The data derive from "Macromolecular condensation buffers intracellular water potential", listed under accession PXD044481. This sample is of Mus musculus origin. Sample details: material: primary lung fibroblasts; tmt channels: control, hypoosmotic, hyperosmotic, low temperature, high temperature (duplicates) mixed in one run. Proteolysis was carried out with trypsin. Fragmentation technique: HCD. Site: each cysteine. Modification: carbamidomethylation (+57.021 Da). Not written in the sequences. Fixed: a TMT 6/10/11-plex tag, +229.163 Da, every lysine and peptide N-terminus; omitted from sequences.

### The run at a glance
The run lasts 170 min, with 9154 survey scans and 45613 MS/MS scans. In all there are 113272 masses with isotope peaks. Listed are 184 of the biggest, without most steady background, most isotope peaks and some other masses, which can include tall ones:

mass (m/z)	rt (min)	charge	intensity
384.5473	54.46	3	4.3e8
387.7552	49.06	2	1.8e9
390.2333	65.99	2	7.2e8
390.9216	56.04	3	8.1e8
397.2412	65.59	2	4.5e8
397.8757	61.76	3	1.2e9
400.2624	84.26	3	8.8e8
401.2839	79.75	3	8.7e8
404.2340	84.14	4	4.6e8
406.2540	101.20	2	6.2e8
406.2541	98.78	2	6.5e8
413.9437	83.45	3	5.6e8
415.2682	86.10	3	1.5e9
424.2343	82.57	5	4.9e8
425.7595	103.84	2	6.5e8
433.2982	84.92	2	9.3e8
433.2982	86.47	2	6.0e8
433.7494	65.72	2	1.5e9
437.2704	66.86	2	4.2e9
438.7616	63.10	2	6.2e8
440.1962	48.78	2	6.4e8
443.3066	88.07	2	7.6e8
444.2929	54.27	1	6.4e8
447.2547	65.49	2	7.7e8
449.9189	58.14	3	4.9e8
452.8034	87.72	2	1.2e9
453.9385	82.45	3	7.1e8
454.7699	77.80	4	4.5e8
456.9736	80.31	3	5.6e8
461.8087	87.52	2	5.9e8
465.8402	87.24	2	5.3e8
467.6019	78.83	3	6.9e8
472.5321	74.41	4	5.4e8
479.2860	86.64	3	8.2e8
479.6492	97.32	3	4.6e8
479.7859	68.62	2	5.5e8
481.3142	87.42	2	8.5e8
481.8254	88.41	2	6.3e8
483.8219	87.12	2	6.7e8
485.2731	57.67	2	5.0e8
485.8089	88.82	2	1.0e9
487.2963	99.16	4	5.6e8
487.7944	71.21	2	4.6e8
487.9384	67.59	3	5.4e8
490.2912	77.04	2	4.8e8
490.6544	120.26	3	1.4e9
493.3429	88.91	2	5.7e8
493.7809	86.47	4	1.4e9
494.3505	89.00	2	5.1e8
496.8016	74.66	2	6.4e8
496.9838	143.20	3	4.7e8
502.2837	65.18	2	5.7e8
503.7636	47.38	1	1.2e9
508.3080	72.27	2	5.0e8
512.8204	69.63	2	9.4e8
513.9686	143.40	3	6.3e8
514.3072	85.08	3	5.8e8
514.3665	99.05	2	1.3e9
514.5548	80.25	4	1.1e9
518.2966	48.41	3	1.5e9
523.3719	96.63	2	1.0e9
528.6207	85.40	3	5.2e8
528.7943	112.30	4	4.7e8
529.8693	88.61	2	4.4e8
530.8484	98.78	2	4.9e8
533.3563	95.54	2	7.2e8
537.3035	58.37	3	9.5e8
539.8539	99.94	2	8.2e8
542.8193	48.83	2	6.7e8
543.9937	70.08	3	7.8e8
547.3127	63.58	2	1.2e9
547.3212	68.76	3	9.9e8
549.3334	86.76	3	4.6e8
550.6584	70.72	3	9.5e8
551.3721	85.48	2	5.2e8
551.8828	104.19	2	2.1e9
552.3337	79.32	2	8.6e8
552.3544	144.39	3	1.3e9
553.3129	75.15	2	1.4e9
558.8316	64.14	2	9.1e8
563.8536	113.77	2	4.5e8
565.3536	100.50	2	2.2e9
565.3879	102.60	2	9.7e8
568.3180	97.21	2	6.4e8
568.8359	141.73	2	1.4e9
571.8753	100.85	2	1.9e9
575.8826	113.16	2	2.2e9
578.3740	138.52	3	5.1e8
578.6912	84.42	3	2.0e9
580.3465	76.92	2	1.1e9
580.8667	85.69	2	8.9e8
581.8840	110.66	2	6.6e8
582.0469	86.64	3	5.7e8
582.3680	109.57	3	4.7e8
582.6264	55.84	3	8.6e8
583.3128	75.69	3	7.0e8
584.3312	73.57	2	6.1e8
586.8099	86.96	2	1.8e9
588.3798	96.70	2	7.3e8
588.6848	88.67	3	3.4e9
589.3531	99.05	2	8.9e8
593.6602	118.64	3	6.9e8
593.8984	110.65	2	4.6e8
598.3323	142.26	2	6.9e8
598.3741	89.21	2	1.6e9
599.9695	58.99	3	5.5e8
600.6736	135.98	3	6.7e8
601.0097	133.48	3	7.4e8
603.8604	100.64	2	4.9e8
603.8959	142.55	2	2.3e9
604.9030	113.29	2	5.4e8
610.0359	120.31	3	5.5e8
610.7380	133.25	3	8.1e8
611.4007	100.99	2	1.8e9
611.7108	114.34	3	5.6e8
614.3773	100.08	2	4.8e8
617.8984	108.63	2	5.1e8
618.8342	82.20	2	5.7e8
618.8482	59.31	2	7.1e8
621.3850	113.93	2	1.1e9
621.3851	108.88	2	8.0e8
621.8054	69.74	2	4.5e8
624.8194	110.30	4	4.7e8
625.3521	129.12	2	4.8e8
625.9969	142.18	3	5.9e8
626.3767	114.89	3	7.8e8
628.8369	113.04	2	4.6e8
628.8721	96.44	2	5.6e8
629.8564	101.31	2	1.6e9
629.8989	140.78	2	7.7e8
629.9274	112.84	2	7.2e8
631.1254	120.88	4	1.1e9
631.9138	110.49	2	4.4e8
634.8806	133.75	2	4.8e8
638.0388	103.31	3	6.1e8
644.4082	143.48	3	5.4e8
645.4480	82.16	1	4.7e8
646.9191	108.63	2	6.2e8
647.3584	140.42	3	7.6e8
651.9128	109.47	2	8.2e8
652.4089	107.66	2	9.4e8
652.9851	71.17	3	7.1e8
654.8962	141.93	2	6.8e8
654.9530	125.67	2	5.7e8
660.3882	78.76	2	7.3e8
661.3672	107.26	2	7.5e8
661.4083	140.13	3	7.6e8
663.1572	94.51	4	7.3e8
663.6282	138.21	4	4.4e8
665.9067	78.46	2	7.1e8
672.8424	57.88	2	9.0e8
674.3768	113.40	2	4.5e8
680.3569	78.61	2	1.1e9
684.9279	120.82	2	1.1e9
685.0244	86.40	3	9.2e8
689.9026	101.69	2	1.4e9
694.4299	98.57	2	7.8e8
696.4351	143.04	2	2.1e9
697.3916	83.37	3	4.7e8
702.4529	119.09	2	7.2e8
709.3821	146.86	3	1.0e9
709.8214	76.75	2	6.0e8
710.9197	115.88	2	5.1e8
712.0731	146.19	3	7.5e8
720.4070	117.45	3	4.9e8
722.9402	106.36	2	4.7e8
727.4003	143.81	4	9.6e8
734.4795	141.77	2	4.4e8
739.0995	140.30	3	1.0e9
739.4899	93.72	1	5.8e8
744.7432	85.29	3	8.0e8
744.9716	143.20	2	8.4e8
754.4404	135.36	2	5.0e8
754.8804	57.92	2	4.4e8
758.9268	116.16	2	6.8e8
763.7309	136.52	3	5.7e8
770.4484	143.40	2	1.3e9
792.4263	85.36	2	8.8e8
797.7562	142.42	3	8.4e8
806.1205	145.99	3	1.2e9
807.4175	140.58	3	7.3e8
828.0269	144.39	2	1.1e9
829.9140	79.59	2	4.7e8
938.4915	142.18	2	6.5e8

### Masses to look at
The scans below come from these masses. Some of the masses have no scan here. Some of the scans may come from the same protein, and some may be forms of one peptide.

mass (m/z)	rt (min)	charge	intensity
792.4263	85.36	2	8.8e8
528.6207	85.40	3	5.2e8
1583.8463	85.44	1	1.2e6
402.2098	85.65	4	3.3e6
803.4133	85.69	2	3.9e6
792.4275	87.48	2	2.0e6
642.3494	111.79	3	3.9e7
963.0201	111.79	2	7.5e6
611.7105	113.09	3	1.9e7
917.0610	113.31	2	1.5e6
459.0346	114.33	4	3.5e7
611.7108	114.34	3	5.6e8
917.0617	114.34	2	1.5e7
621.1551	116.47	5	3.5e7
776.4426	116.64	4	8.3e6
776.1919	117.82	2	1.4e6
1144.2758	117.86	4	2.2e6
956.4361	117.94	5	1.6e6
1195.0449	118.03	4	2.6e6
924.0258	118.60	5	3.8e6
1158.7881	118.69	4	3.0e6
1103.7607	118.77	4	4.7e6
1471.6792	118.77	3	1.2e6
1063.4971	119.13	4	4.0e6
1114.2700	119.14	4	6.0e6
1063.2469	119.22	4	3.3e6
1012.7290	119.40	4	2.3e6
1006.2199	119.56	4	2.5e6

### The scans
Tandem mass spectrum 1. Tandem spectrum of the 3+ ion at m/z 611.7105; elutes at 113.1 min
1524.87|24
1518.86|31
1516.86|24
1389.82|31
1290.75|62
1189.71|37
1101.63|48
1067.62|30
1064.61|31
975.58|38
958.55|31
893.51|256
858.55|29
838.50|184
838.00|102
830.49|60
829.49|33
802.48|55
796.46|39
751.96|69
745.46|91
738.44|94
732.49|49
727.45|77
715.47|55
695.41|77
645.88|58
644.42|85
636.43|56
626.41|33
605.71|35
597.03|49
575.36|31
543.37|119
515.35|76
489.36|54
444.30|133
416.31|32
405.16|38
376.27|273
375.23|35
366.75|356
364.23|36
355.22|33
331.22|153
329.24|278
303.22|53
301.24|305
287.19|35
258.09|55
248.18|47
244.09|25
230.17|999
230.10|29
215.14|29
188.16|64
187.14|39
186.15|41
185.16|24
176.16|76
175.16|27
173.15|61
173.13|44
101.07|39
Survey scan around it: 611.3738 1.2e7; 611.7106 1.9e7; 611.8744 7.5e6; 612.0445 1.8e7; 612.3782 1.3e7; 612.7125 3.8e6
What each peak is:
101.07  imm Q
230.17  intact tag
303.22  a1+
331.22  b1+
366.75  y4++
376.27  y1+
416.31  a2+
444.30  b2+
515.35  y2-NH3+
543.37  b3+
605.71  prec-H2O+++
626.41  b4-H2O+
644.42  b4+
645.88  y9++
695.41  y10++
715.47  y4-NH3+
727.45  b5-H2O+
732.49  y4+
745.46  b5+
751.96  y11++
830.49  y5-NH3+
858.55  b6+
958.55  y6-NH3+
975.58  y6+
1101.63  b8+
1189.71  y8+
1290.75  y9+
1389.82  y10+
Likeliest peptide: TIVTTLQDSIRK
Assignment confidence: 0.98
From: Thrombospondin-1 (Thbs1, P35441)

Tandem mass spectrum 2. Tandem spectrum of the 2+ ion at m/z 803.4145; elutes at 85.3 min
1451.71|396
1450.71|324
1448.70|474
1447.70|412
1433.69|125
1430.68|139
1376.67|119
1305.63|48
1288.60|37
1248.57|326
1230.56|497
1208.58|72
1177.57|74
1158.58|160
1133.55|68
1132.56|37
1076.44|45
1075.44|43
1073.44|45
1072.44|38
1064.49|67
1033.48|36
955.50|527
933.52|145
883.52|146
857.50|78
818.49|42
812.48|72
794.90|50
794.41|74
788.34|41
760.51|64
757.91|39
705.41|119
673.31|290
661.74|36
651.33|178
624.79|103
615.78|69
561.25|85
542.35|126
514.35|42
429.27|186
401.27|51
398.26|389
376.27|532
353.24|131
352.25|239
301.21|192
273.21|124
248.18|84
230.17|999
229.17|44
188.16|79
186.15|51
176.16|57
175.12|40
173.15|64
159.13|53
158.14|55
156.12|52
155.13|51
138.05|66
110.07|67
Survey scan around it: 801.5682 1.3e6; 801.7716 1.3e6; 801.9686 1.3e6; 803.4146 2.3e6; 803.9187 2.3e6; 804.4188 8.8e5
What each peak is:
230.17  intact tag
273.21  a1+
301.21  b1+
376.27  y1+
401.27  a2+
429.27  b2+
514.35  a3+
542.35  b3+
651.33  y3+
705.41  b4+
788.34  y4+
794.41  prec-H2O++
794.90  prec-NH3++
818.49  b5+
955.50  b6+
1064.49  y6+
1177.57  y7+
1230.56  b8+
1288.60  y8-NH3+
1305.63  y8+
Likeliest peptide: AQLYIDCDK + a sodium ion in place of a proton (+21.982 Da) (site open)
Assignment confidence: 0.90
From: Thrombospondin-1 (Thbs1, P35441)

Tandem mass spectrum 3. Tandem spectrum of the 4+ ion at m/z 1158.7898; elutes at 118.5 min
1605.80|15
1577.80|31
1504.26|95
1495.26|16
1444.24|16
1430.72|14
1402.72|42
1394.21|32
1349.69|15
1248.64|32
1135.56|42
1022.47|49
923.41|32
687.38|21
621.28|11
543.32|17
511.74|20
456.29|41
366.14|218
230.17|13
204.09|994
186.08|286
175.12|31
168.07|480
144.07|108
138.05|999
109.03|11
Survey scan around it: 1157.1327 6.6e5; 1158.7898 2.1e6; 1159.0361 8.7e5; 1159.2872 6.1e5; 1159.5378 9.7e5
What each peak is:
138.05  oxonium HexNAc fragment
144.07  oxonium HexNAc fragment
168.07  oxonium HexNAc-2H2O
175.12  y1+
186.08  oxonium HexNAc-H2O
204.09  oxonium HexNAc
230.17  intact tag
366.14  oxonium HexHexNAc
456.29  y4+
543.32  y5+
621.28  b4+
687.38  y7+
923.41  b7+
1022.47  b8+
1135.56  b9+
1248.64  b10+
1349.69  b11+
1402.72  Y0++
1504.26  Y1++
1577.80  b13+
1605.80  Y2++
Likeliest peptide: GCSSSTNVLLTLDNNVVN[Glycan:HexNAc5Hex5]GSSPAIR isolated at M+2
Assignment confidence: 0.90
From: Thrombospondin-1 (Thbs1, P35441)

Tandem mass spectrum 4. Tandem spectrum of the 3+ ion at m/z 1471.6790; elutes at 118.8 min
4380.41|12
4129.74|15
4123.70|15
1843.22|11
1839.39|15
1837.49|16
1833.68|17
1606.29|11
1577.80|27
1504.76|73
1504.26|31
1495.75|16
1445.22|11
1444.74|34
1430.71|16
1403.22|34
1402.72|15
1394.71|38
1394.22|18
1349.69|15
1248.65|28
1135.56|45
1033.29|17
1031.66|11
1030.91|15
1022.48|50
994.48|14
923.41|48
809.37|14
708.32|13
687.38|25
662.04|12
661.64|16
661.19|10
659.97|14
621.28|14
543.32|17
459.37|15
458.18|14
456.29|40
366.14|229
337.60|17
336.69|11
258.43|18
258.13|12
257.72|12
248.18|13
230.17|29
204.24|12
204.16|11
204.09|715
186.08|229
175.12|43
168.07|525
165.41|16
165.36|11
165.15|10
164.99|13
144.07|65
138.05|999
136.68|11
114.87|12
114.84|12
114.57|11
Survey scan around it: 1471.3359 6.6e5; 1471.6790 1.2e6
What each peak is:
138.05  oxonium HexNAc fragment
144.07  oxonium HexNAc fragment
168.07  oxonium HexNAc-2H2O
175.12  y1+
186.08  oxonium HexNAc-H2O
204.09  oxonium HexNAc
230.17  intact tag
366.14  oxonium HexHexNAc
456.29  y4+
543.32  y5+
621.28  b4+
687.38  y7+
708.32  b5+
809.37  b6+
923.41  b7+
994.48  a8+
1022.48  b8+
1135.56  b9+
1248.65  b10+
1349.69  b11+
1402.72  Y0++
1403.22  Y0++ isotope
1504.26  Y1++
1504.76  Y1++ isotope
1577.80  b13+
Likeliest peptide: GCSSSTNVLLTLDNNVVNGSSPAIR with an N-glycan of about 1607 Da, composition not settled, taking the precursor as the M+2 isotope peak
Assignment confidence: 0.90
From: Thrombospondin-1 (Thbs1, P35441)

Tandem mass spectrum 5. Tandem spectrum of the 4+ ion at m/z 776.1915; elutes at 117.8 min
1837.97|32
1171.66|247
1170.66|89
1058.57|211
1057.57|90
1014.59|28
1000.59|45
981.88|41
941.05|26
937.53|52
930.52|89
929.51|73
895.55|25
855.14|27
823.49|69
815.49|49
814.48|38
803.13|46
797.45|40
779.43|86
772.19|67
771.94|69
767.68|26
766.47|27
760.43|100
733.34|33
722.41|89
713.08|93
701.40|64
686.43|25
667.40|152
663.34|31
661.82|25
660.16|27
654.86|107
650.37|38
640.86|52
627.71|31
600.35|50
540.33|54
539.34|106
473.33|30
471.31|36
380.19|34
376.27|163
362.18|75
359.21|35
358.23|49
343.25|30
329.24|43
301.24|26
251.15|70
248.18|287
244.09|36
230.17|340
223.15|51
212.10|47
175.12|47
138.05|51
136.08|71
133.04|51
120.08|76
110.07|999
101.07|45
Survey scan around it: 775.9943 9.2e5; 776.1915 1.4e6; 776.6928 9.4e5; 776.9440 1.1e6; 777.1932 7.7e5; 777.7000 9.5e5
What each peak is:
101.07  imm Q
110.07  imm H
120.08  imm F
133.04  imm C(cam)
136.08  imm Y
230.17  intact tag
359.21  b1+
376.27  y1+
539.34  y2+
627.71  b12+++
650.37  y3-NH3+
667.40  y3+
722.41  b14+++
760.43  b15+++
766.47  y4+
771.94  prec-NH3++++
772.19  prec-NH3++++ isotope
779.43  b16+++
823.49  y5+
855.14  b18+++
937.53  y6+
941.05  b12++
1014.59  b13++
1057.57  y7-NH3+
Likeliest peptide: ELVSELKRPPLCFHNGVQYK
Assignment confidence: 0.90
From: Thrombospondin-1 (Thbs1, P35441)

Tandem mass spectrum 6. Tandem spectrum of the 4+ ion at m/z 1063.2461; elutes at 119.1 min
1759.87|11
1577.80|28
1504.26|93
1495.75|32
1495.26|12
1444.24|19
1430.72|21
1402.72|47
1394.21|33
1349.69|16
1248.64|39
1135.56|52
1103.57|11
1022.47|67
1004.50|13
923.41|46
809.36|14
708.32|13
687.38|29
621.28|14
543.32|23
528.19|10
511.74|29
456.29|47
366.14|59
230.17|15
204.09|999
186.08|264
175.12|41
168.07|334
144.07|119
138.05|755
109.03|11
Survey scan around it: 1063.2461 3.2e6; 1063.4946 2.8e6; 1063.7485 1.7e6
What each peak is:
138.05  oxonium HexNAc fragment
144.07  oxonium HexNAc fragment
168.07  oxonium HexNAc-2H2O
175.12  y1+
186.08  oxonium HexNAc-H2O
204.09  oxonium HexNAc
230.17  intact tag
366.14  oxonium HexHexNAc
456.29  y4+
528.19  oxonium Hex2HexNAc
543.32  y5+
621.28  b4+
687.38  y7+
708.32  b5+
809.36  b6+
923.41  b7+
1022.47  b8+
1135.56  b9+
1248.64  b10+
1349.69  b11+
1402.72  Y0++
1504.26  Y1++
1577.80  b13+
Likeliest peptide: GCSSSTNVLLTLDNNVVNGSSPAIR plus an N-glycan near 1445 Da; its composition is open, taking the precursor as the M+1 isotope peak
Assignment confidence: 0.90
From: Thrombospondin-1 (Thbs1, P35441)

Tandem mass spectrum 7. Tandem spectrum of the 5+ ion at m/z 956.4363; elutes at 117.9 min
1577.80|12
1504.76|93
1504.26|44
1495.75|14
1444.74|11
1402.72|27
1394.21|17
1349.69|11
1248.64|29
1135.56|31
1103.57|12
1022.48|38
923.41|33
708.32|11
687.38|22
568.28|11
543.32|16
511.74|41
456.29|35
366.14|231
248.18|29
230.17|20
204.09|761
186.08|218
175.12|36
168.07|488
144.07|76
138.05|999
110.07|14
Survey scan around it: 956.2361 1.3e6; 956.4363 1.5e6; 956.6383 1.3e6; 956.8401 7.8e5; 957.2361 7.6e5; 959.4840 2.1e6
What each peak is:
138.05  oxonium HexNAc fragment
144.07  oxonium HexNAc fragment
168.07  oxonium HexNAc-2H2O
175.12  y1+
186.08  oxonium HexNAc-H2O
204.09  oxonium HexNAc
230.17  intact tag
366.14  oxonium HexHexNAc
456.29  y4+
543.32  y5+
687.38  y7+
708.32  b5+
923.41  b7+
1022.48  b8+
1135.56  b9+
1248.64  b10+
1349.69  b11+
1402.72  Y0++
1504.26  Y1++
1504.76  Y1++ isotope
1577.80  b13+
Likeliest peptide: GCSSSTNVLLTLDNNVVNGSSPAIR carrying about 1972 Da of N-glycan of unsettled composition, taking the precursor as the M+2 isotope peak
Assignment confidence: 0.90
From: Thrombospondin-1 (Thbs1, P35441)

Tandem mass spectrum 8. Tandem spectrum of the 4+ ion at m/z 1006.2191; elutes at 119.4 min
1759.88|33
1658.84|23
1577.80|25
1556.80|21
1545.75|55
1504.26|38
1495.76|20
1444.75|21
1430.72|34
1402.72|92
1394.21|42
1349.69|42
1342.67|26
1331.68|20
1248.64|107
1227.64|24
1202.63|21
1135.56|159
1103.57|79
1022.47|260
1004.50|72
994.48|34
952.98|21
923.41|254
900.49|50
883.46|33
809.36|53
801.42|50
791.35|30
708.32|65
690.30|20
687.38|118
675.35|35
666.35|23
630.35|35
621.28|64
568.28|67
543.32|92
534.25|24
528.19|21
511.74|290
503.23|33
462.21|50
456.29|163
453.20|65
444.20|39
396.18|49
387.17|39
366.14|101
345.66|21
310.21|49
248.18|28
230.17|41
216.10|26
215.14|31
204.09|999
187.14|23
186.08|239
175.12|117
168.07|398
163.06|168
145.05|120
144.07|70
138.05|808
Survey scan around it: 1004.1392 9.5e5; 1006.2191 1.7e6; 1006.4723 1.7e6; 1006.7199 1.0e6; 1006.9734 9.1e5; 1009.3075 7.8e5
What each peak is:
138.05  oxonium HexNAc fragment
144.07  oxonium HexNAc fragment
168.07  oxonium HexNAc-2H2O
175.12  y1+
186.08  oxonium HexNAc-H2O
187.14  internal-LT-CO
204.09  oxonium HexNAc
215.14  internal-LT
216.10  internal-TN
230.17  intact tag
366.14  oxonium HexHexNAc
456.29  y4+
528.19  oxonium Hex2HexNAc
534.25  b3+
543.32  y5+
621.28  b4+
630.35  y6+
687.38  y7+
690.30  b5-H2O+
708.32  b5+
791.35  b6-H2O+
801.42  y8+
809.36  b6+
883.46  y9-NH3+
900.49  y9+
923.41  b7+
994.48  a8+
1022.47  b8+
1135.56  b9+
1227.64  y12+
1248.64  b10+
1331.68  b11-H2O+
1342.67  y13+
1349.69  b11+
1402.72  Y0++
1444.75  b12-H2O+
1504.26  Y1++
1556.80  y15+
1577.80  b13+
Likeliest peptide: GCSSSTNVLLTLDNNVVN[Glycan:HexNAc2Hex5]GSSPAIR isolated at M+1
Assignment confidence: 0.90
From: Thrombospondin-1 (Thbs1, P35441)

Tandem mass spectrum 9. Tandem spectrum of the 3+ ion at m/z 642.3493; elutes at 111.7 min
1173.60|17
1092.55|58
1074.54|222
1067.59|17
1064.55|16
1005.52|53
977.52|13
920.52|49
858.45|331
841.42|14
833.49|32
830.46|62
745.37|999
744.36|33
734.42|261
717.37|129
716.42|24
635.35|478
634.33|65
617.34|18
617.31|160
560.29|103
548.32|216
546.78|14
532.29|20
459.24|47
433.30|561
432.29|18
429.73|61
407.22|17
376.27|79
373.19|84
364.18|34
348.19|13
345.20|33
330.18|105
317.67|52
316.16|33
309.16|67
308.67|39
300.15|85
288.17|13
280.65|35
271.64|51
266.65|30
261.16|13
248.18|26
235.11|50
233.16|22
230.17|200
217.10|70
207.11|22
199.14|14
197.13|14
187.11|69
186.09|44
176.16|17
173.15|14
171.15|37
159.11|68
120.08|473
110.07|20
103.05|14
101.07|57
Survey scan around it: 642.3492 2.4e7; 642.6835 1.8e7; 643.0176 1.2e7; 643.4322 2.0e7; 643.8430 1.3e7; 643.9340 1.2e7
What each peak is:
101.07  imm Q
120.08  imm F
159.11  internal-SV-CO
171.15  internal-VV-CO
186.09  internal-GQ
187.11  internal-SV
199.14  internal-VV
207.11  internal-FS-CO
217.10  internal-FS-H2O
230.17  intact tag
233.16  internal-IF-CO
235.11  internal-FS
261.16  internal-IF
330.18  internal-IFS-H2O
345.20  b1+
348.19  internal-IFS
376.27  y1+
433.30  y2+
459.24  b2+
532.29  a3+
548.32  y3+
560.29  b3+
617.31  b4+
617.34  y4-H2O+
635.35  y4+
716.42  y5-H2O+
717.37  a5+
734.42  y5+
745.37  b5+
830.46  a6+
833.49  y6+
841.42  b6-NH3+
858.45  b6+
920.52  y7+
977.52  a7+
1005.52  b7+
1064.55  a8+
1067.59  y8+
1074.54  b8-H2O+
1092.55  b8+
1173.60  b9-H2O+
Likeliest peptide: DNTGQIFSVVSN[Deamidated]GK
Assignment confidence: 0.99
From: Thrombospondin-1 (Thbs1, P35441)

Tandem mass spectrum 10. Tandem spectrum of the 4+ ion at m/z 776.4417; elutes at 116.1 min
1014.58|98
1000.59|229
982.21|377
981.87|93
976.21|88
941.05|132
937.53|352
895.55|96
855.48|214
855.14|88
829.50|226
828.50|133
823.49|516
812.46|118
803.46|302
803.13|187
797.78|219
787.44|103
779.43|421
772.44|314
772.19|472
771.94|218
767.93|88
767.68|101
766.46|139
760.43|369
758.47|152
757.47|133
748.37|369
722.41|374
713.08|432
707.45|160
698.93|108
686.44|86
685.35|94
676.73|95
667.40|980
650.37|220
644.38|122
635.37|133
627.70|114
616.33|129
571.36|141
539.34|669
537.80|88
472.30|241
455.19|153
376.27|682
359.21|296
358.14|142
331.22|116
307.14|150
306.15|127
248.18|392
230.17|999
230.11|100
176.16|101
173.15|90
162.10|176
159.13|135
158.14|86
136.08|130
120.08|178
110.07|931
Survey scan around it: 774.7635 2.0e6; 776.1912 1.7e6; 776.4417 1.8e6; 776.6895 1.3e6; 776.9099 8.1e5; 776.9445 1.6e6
What each peak is:
110.07  imm H
120.08  imm F
136.08  imm Y
230.17  intact tag
331.22  a1+
359.21  b1+
376.27  y1+
472.30  b2+
537.80  y7++
539.34  y2+
571.36  b3+
627.70  b12+++
650.37  y3-NH3+
667.40  y3+
676.73  b13+++
698.93  b8-NH3++
707.45  b8++
722.41  b14+++
760.43  b15+++
766.46  y4+
771.94  prec-NH3++++
772.19  prec-NH3++++ isotope
772.44  y15+++
779.43  b16+++
787.44  b5+
812.46  b17+++
823.49  y5+
855.14  b18+++
855.48  b18+++ isotope
937.53  y6+
941.05  b12++
1014.58  b13++
Likeliest peptide: ELVSELKRPPLCFHNGVQYK isolated at M+1
Assignment confidence: 0.99
From: Thrombospondin-1 (Thbs1, P35441)

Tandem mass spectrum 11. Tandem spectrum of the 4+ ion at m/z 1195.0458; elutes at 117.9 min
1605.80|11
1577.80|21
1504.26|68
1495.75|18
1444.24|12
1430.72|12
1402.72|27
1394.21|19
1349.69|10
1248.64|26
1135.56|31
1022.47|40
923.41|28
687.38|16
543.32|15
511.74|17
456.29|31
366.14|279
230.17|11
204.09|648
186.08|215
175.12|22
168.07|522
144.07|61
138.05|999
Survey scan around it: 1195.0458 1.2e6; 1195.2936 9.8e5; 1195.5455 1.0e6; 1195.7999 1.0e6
What each peak is:
138.05  oxonium HexNAc fragment
144.07  oxonium HexNAc fragment
168.07  oxonium HexNAc-2H2O
175.12  y1+
186.08  oxonium HexNAc-H2O
204.09  oxonium HexNAc
230.17  intact tag
366.14  oxonium HexHexNAc
456.29  y4+
543.32  y5+
687.38  y7+
923.41  b7+
1022.47  b8+
1135.56  b9+
1248.64  b10+
1349.69  b11+
1402.72  Y0++
1504.26  Y1++
1577.80  b13+
1605.80  Y2++
Likeliest peptide: GCSSSTNVLLTLDNNVVNGSSPAIR carrying about 1972 Da of N-glycan of unsettled composition, taking the precursor as the M+1 isotope peak
Assignment confidence: 0.90
From: Thrombospondin-1 (Thbs1, P35441)

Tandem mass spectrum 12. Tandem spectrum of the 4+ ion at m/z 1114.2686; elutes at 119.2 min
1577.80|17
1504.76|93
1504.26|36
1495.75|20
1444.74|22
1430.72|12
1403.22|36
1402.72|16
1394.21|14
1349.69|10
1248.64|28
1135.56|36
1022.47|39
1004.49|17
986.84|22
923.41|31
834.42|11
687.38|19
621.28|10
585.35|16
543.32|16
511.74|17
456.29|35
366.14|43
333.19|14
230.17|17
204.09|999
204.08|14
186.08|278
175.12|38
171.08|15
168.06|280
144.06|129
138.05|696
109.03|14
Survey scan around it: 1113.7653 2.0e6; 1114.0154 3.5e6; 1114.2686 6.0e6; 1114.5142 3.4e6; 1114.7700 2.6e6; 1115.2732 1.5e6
What each peak is:
138.05  oxonium HexNAc fragment
144.06  oxonium HexNAc fragment
168.06  oxonium HexNAc-2H2O
175.12  y1+
186.08  oxonium HexNAc-H2O
204.09  oxonium HexNAc
230.17  intact tag
366.14  oxonium HexHexNAc
456.29  y4+
543.32  y5+
621.28  b4+
687.38  y7+
923.41  b7+
1022.47  b8+
1135.56  b9+
1248.64  b10+
1349.69  b11+
1402.72  Y0++
1403.22  Y0++ isotope
1504.26  Y1++
1504.76  Y1++ isotope
1577.80  b13+
Likeliest peptide: GCSSSTNVLLTLDNNVVNGSSPAIR with an N-glycan of about 1648 Da, composition not settled, taking the precursor as the M+2 isotope peak
Assignment confidence: 0.90
From: Thrombospondin-1 (Thbs1, P35441)

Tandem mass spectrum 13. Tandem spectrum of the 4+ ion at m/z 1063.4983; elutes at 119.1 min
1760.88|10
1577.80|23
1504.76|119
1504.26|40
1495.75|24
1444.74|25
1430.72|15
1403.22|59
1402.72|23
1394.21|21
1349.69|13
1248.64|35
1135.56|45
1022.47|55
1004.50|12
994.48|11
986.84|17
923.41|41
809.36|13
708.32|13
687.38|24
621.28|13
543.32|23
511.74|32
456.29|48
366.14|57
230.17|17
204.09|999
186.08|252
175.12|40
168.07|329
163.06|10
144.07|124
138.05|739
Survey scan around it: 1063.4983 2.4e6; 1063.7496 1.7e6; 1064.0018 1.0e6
What each peak is:
138.05  oxonium HexNAc fragment
144.07  oxonium HexNAc fragment
168.07  oxonium HexNAc-2H2O
175.12  y1+
186.08  oxonium HexNAc-H2O
204.09  oxonium HexNAc
230.17  intact tag
366.14  oxonium HexHexNAc
456.29  y4+
543.32  y5+
621.28  b4+
687.38  y7+
708.32  b5+
809.36  b6+
923.41  b7+
994.48  a8+
1022.47  b8+
1135.56  b9+
1248.64  b10+
1349.69  b11+
1402.72  Y0++
1403.22  Y0++ isotope
1504.26  Y1++
1504.76  Y1++ isotope
1577.80  b13+
Likeliest peptide: GCSSSTNVLLTLDNNVVNGSSPAIR, glycosylated (about 1445 Da of glycan, composition uncertain), taking the precursor as the M+2 isotope peak
Assignment confidence: 0.90
From: Thrombospondin-1 (Thbs1, P35441)

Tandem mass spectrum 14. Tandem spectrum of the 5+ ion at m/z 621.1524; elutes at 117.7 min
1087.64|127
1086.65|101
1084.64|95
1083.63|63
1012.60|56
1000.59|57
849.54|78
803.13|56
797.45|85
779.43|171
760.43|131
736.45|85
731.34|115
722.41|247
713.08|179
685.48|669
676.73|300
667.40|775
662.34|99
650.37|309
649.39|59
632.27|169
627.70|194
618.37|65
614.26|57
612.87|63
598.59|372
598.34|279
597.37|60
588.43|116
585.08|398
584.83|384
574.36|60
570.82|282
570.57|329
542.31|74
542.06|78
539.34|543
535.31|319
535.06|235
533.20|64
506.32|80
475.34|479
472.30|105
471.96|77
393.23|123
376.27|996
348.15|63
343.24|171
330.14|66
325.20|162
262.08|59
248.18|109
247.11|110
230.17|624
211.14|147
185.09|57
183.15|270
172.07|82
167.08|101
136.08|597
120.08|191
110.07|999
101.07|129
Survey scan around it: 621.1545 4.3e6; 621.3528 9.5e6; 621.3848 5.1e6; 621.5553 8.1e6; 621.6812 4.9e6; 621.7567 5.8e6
The same neutral mass as scan 5, at another charge and at about the same time. Shared peaks include that scan's b12+++, b14+++, b15+++, b16+++, y1+, y2+ and y3+.
What each peak is:
101.07  imm Q
110.07  imm H
120.08  imm F
136.08  imm Y
172.07  internal-NG
183.15  internal-PL-CO
211.14  internal-PL
230.17  intact tag
376.27  y1+
471.96  b8+++
472.30  b2+
539.34  y2+
574.36  b11+++
627.70  b12+++
649.39  y3-H2O+
650.37  y3-NH3+
667.40  y3+
676.73  b13+++
722.41  b14+++
760.43  b15+++
779.43  b16+++
Likeliest peptide: ELVSELKRPPLCFHNGVQYK
Assignment confidence: 0.85
From: Thrombospondin-1 (Thbs1, P35441)

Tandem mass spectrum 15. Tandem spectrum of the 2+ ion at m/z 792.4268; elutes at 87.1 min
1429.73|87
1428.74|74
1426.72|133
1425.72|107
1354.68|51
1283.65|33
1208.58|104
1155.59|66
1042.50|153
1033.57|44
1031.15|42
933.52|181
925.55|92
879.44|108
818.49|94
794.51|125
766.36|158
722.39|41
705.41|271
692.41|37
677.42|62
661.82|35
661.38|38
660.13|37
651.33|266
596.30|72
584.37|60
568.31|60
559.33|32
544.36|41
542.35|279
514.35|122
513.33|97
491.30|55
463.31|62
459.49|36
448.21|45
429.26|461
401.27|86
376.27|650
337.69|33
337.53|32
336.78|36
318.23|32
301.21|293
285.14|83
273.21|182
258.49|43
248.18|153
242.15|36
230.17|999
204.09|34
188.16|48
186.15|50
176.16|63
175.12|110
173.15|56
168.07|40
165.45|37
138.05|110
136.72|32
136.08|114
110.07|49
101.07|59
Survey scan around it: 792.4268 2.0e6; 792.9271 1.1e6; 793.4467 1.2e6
Compared with scan 2, this peptide measures about 21.98 Da lighter. The peaks in common include scan 2's b1+, b2+, b3+, b4+, b5+, y1+ and y3+. Shifted by that mass: that scan's b6+ to 933.52, b8+ to 1208.58, y4+ to 766.36, y6+ to 1042.50, y7+ to 1155.59.
What each peak is:
101.07  imm Q
136.08  imm Y
230.17  intact tag
242.15  internal-QL
273.21  a1+
301.21  b1+
376.27  y1+
401.27  a2+
429.26  b2+
491.30  y2+
514.35  a3+
542.35  b3+
651.33  y3+
677.42  a4+
705.41  b4+
766.36  y4+
818.49  b5+
879.44  y5+
933.52  b6+
1042.50  y6+
1155.59  y7+
1208.58  b8+
1283.65  y8+
Likeliest peptide: AQLYIDCDK
Assignment confidence: 0.99
From: Thrombospondin-1 (Thbs1, P35441)

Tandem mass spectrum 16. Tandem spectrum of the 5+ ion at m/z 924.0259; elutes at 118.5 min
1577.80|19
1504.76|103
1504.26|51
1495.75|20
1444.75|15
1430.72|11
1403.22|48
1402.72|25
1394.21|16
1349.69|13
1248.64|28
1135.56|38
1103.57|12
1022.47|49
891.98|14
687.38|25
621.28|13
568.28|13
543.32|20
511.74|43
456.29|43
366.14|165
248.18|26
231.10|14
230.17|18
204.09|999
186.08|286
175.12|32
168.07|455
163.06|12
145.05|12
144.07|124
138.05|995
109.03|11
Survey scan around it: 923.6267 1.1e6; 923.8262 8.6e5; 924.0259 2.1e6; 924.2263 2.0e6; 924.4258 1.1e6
What each peak is:
138.05  oxonium HexNAc fragment
144.07  oxonium HexNAc fragment
168.07  oxonium HexNAc-2H2O
175.12  y1+
186.08  oxonium HexNAc-H2O
204.09  oxonium HexNAc
230.17  intact tag
366.14  oxonium HexHexNAc
456.29  y4+
543.32  y5+
621.28  b4+
687.38  y7+
891.98  y17++
1022.47  b8+
1135.56  b9+
1248.64  b10+
1349.69  b11+
1402.72  Y0++
1403.22  Y0++ isotope
1504.26  Y1++
1504.76  Y1++ isotope
1577.80  b13+
Likeliest peptide: GCSSSTNVLLTLDNNVVNGSSPAIR plus an N-glycan near 1810 Da; its composition is open, taking the precursor as the M+2 isotope peak
Assignment confidence: 0.90
From: Thrombospondin-1 (Thbs1, P35441)

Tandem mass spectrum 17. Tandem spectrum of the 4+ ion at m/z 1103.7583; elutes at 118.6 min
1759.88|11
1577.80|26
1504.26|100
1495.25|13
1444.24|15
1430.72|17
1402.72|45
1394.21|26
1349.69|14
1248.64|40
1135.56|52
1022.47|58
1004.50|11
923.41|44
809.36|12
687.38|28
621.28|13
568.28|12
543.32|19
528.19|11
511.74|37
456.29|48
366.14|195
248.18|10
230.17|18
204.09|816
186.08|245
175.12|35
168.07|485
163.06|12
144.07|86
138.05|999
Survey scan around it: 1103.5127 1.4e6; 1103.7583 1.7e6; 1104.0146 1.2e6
What each peak is:
138.05  oxonium HexNAc fragment
144.07  oxonium HexNAc fragment
168.07  oxonium HexNAc-2H2O
175.12  y1+
186.08  oxonium HexNAc-H2O
204.09  oxonium HexNAc
230.17  intact tag
366.14  oxonium HexHexNAc
456.29  y4+
528.19  oxonium Hex2HexNAc
543.32  y5+
621.28  b4+
687.38  y7+
809.36  b6+
923.41  b7+
1022.47  b8+
1135.56  b9+
1248.64  b10+
1349.69  b11+
1402.72  Y0++
1504.26  Y1++
1577.80  b13+
Likeliest peptide: GCSSSTNVLLTLDNNVVNGSSPAIR plus an N-glycan near 1607 Da; its composition is open, taking the precursor as the M+1 isotope peak
Assignment confidence: 0.90
From: Thrombospondin-1 (Thbs1, P35441)

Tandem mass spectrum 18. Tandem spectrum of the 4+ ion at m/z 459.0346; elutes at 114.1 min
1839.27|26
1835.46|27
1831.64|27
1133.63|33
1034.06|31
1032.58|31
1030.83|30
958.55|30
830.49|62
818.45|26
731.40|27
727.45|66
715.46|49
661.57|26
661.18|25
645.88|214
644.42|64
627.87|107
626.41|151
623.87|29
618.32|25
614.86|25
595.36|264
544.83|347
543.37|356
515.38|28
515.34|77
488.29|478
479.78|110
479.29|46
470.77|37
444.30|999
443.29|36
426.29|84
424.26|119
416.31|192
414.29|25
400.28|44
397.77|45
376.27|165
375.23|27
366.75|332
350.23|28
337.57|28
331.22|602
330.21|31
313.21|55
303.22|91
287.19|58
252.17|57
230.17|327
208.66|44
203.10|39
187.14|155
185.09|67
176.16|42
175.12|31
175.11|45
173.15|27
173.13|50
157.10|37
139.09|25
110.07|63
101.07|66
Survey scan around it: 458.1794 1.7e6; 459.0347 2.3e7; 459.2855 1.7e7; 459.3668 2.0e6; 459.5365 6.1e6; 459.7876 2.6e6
Same neutral mass as scan 1, at another charge. Recurring here: that scan's b1+, b2+, b3+, b4+, y1+, y4++ and y9++.
What each peak is:
101.07  imm Q
175.11  internal-TT-CO
185.09  internal-TT-H2O
203.10  internal-TT
230.17  intact tag
303.22  a1+
331.22  b1+
366.75  y4++
376.27  y1+
416.31  a2+
424.26  y5++
426.29  b2-H2O+
444.30  b2+
479.29  y6-H2O++
479.78  y6-NH3++
488.29  y6++
515.34  y2-NH3+
515.38  a3+
543.37  b3+
544.83  y7++
595.36  y8++
626.41  b4-H2O+
644.42  b4+
645.88  y9++
715.46  y4-NH3+
727.45  b5-H2O+
830.49  y5-NH3+
958.55  y6-NH3+
Likeliest peptide: TIVTTLQDSIRK
Assignment confidence: 0.99
From: Thrombospondin-1 (Thbs1, P35441)

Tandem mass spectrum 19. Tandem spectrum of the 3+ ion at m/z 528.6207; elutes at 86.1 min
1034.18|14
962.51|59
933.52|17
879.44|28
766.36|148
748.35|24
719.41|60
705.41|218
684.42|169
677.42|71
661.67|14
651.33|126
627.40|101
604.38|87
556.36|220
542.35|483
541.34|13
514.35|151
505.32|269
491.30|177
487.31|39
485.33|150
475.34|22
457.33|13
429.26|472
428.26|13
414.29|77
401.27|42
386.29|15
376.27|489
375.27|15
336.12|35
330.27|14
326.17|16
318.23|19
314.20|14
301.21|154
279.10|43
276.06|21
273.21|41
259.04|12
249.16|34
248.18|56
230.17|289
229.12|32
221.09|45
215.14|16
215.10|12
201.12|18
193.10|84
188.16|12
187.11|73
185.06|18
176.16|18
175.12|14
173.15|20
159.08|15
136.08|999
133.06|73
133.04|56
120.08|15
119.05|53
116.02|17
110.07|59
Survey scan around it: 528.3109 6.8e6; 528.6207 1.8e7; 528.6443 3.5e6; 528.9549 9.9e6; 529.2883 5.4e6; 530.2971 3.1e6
The same neutral mass as scan 15, in a different charge state. The peaks in common include that scan's b3+, b4+, b6+, y1+, y2+, y3+, y4+ and y5+.
What each peak is:
133.04  imm C(cam)
136.08  imm Y
201.12  internal-ID-CO
229.12  internal-ID
230.17  intact tag
273.21  a1+
276.06  internal-DC
301.21  b1+
326.17  y3++
376.27  y1+
401.27  a2+
429.26  b2+
491.30  y2+
514.35  a3+
542.35  b3+
651.33  y3+
677.42  a4+
705.41  b4+
748.35  y4-H2O+
766.36  y4+
879.44  y5+
933.52  b6+
Likeliest peptide: AQLYIDCDK
Assignment confidence: 0.99
From: Thrombospondin-1 (Thbs1, P35441)

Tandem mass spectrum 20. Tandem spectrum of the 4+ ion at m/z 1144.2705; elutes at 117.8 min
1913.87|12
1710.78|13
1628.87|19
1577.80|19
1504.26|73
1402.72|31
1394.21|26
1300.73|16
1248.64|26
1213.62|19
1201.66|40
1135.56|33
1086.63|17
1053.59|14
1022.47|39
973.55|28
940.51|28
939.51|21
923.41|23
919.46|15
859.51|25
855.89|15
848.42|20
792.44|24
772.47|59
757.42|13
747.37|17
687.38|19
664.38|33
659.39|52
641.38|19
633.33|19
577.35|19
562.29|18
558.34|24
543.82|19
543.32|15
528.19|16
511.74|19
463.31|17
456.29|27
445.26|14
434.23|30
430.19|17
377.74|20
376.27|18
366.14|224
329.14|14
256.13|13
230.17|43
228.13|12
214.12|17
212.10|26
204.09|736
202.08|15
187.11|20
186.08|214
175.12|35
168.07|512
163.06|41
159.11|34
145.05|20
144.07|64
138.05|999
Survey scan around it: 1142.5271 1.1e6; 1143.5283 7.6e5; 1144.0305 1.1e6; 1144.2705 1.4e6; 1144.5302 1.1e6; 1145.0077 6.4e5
What each peak is:
138.05  oxonium HexNAc fragment
144.07  oxonium HexNAc fragment
168.07  oxonium HexNAc-2H2O
175.12  y1+
186.08  oxonium HexNAc-H2O
204.09  oxonium HexNAc
214.12  internal-NV
230.17  intact tag
256.13  internal-SPA
329.14  internal-GSSP
366.14  oxonium HexHexNAc
456.29  y4+
528.19  oxonium Hex2HexNAc
543.32  y5+
687.38  y7+
923.41  b7+
1022.47  b8+
1135.56  b9+
1248.64  b10+
1402.72  Y0++
1504.26  Y1++
1577.80  b13+
Likeliest peptide: GCSSSTNVLLTLDNNVVNGSSPAIR with an N-glycan of about 1769 Da, composition not settled, taking the precursor as the M+1 isotope peak
Assignment confidence: 0.90
From: Thrombospondin-1 (Thbs1, P35441)

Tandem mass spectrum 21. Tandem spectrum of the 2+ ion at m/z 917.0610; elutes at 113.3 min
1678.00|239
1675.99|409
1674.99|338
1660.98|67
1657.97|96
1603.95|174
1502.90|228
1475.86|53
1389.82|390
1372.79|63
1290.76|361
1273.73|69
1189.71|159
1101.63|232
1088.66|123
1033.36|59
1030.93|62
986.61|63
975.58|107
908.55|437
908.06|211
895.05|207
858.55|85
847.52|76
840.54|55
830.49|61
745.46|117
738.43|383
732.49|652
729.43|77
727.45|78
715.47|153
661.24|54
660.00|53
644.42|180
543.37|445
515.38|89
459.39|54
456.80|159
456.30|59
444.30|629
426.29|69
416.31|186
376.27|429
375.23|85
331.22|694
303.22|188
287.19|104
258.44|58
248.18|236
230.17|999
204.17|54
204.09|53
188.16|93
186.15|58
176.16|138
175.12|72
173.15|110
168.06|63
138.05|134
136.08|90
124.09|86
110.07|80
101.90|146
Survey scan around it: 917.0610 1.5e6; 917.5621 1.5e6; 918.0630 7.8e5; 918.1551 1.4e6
Same neutral mass as scan 18, at another charge. The peaks in common include that scan's b1+, b2+, b3+, b4+ and y1+.
What each peak is:
230.17  intact tag
303.22  a1+
331.22  b1+
376.27  y1+
416.31  a2+
426.29  b2-H2O+
444.30  b2+
515.38  a3+
543.37  b3+
644.42  b4+
715.47  y4-NH3+
727.45  b5-H2O+
729.43  b11++
732.49  y4+
745.46  b5+
830.49  y5-NH3+
840.54  b6-H2O+
847.52  y5+
858.55  b6+
908.06  prec-H2O++
908.55  prec-NH3++
975.58  y6+
986.61  b7+
1088.66  y7+
1101.63  b8+
1189.71  y8+
1273.73  y9-NH3+
1290.76  y9+
1372.79  y10-NH3+
1389.82  y10+
1502.90  y11+
Likeliest peptide: TIVTTLQDSIRK
Assignment confidence: 0.99
From: Thrombospondin-1 (Thbs1, P35441)

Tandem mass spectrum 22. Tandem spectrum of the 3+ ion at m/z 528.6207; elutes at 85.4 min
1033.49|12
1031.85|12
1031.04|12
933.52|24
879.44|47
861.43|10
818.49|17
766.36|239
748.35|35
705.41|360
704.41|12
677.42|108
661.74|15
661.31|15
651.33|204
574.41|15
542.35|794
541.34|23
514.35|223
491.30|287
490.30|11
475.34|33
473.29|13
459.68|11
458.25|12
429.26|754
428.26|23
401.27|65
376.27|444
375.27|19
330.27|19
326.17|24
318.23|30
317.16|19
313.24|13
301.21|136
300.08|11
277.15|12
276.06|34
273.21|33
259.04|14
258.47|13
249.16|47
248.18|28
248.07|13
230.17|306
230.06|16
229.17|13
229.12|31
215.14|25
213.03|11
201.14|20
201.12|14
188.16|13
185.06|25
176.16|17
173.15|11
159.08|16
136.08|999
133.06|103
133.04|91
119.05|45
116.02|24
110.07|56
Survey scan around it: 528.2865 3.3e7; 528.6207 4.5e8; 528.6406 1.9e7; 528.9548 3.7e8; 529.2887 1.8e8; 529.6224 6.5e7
Same precursor as scan 19. The peaks in common include that scan's b4+, b6+, y1+, y2+, y3+, y3++, y4+ and y5+.
What each peak is:
133.04  imm C(cam)
136.08  imm Y
201.12  internal-ID-CO
229.12  internal-ID
230.17  intact tag
248.07  internal-DC-CO
249.16  internal-LY-CO
273.21  a1+
276.06  internal-DC
277.15  internal-LY
301.21  b1+
317.16  y3-H2O++
326.17  y3++
376.27  y1+
401.27  a2+
429.26  b2+
473.29  y2-H2O+
491.30  y2+
514.35  a3+
542.35  b3+
651.33  y3+
677.42  a4+
705.41  b4+
748.35  y4-H2O+
766.36  y4+
818.49  b5+
861.43  y5-H2O+
879.44  y5+
933.52  b6+
Likeliest peptide: AQLYIDCDK
Assignment confidence: 0.99
From: Thrombospondin-1 (Thbs1, P35441)

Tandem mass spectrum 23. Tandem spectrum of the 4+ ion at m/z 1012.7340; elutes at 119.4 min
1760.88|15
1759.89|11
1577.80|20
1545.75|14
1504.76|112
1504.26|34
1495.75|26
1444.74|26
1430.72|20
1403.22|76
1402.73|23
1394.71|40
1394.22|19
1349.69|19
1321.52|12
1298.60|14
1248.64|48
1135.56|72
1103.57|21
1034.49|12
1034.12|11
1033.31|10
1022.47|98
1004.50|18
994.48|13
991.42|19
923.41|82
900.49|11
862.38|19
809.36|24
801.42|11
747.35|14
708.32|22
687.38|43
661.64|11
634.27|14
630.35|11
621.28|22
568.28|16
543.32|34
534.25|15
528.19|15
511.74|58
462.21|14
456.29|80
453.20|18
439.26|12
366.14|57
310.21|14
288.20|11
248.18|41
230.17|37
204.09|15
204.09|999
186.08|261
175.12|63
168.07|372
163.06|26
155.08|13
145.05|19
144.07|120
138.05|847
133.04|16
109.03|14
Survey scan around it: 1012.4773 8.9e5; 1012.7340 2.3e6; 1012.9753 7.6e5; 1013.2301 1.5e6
What each peak is:
133.04  imm C(cam)
138.05  oxonium HexNAc fragment
144.07  oxonium HexNAc fragment
168.07  oxonium HexNAc-2H2O
175.12  y1+
186.08  oxonium HexNAc-H2O
204.09  oxonium HexNAc
230.17  intact tag
288.20  y2+
366.14  oxonium HexHexNAc
439.26  y4-NH3+
456.29  y4+
528.19  oxonium Hex2HexNAc
534.25  b3+
543.32  y5+
621.28  b4+
630.35  y6+
687.38  y7+
708.32  b5+
801.42  y8+
809.36  b6+
900.49  y9+
923.41  b7+
994.48  a8+
1022.47  b8+
1135.56  b9+
1248.64  b10+
1349.69  b11+
1402.73  Y0++
1403.22  Y0++ isotope
1504.26  Y1++
1504.76  Y1++ isotope
1577.80  b13+
Likeliest peptide: GCSSSTNVLLTLDNNVVNGSSPAIR, glycosylated (about 1241 Da of glycan, composition uncertain), taking the precursor as the M+2 isotope peak
Assignment confidence: 0.90
From: Thrombospondin-1 (Thbs1, P35441)

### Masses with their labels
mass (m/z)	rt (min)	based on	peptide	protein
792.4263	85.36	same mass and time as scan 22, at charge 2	AQLYIDCDK	Thbs1
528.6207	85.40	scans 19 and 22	AQLYIDCDK	Thbs1
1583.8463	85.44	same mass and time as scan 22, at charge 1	AQLYIDCDK	Thbs1
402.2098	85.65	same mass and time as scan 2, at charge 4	AQLYIDCDK plus a sodium ion in place of a proton (+21.982 Da), site not determined	Thbs1
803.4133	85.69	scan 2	AQLYIDCDK, carrying a sodium ion in place of a proton (+21.982 Da) at an undetermined site	Thbs1
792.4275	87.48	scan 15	AQLYIDCDK	Thbs1
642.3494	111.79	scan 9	DNTGQIFSVVSN[Deamidated]GK	Thbs1
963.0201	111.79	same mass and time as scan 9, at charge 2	DNTGQIFSVVSN[Deamidated]GK	Thbs1
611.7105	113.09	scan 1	TIVTTLQDSIRK	Thbs1
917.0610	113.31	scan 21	TIVTTLQDSIRK	Thbs1
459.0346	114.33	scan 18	TIVTTLQDSIRK	Thbs1
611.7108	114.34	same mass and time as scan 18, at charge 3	TIVTTLQDSIRK	Thbs1
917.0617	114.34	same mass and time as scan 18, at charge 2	TIVTTLQDSIRK	Thbs1
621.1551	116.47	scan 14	ELVSELKRPPLCFHNGVQYK	Thbs1
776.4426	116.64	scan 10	ELVSELKRPPLCFHNGVQYK isolated at M+1	Thbs1
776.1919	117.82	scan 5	ELVSELKRPPLCFHNGVQYK	Thbs1
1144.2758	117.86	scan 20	GCSSSTNVLLTLDNNVVNGSSPAIR with an N-glycan of about 1769 Da, composition not settled, taking the precursor as the M+1 isotope peak	Thbs1
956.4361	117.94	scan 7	GCSSSTNVLLTLDNNVVNGSSPAIR, glycosylated (about 1972 Da of glycan, composition uncertain), taking the precursor as the M+2 isotope peak	Thbs1
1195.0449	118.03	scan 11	GCSSSTNVLLTLDNNVVNGSSPAIR plus an N-glycan near 1972 Da; its composition is open, taking the precursor as the M+1 isotope peak	Thbs1
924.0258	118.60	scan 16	GCSSSTNVLLTLDNNVVNGSSPAIR plus an N-glycan near 1810 Da; its composition is open, taking the precursor as the M+2 isotope peak	Thbs1
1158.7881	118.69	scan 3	GCSSSTNVLLTLDNNVVN[Glycan:HexNAc5Hex5]GSSPAIR isolated at M+2	Thbs1
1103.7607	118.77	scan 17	GCSSSTNVLLTLDNNVVNGSSPAIR carrying about 1607 Da of N-glycan of unsettled composition, taking the precursor as the M+1 isotope peak	Thbs1
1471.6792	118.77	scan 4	GCSSSTNVLLTLDNNVVNGSSPAIR, glycosylated (about 1607 Da of glycan, composition uncertain), taking the precursor as the M+2 isotope peak	Thbs1
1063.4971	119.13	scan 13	GCSSSTNVLLTLDNNVVNGSSPAIR plus an N-glycan near 1445 Da; its composition is open, taking the precursor as the M+2 isotope peak	Thbs1
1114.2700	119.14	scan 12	GCSSSTNVLLTLDNNVVNGSSPAIR plus an N-glycan near 1648 Da; its composition is open, taking the precursor as the M+2 isotope peak	Thbs1
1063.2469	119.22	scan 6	GCSSSTNVLLTLDNNVVNGSSPAIR, glycosylated (about 1445 Da of glycan, composition uncertain), taking the precursor as the M+1 isotope peak	Thbs1
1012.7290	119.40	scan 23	GCSSSTNVLLTLDNNVVNGSSPAIR with an N-glycan of about 1241 Da, composition not settled, taking the precursor as the M+2 isotope peak	Thbs1
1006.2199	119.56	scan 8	GCSSSTNVLLTLDNNVVN[Glycan:HexNAc2Hex5]GSSPAIR isolated at M+1	Thbs1

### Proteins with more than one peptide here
- Scans 1, 2, 3, 4, 5, 6, 7, 8, 9, 10, 11, 12, 13, 14, 15, 16, 17, 18, 19, 20, 21, 22 and 23: 5 peptides of Thrombospondin-1 (Thbs1, P35441). These scans cover residues 111-124, 165-173, 231-255, 289-300 and 307-326 of its 1170 residues.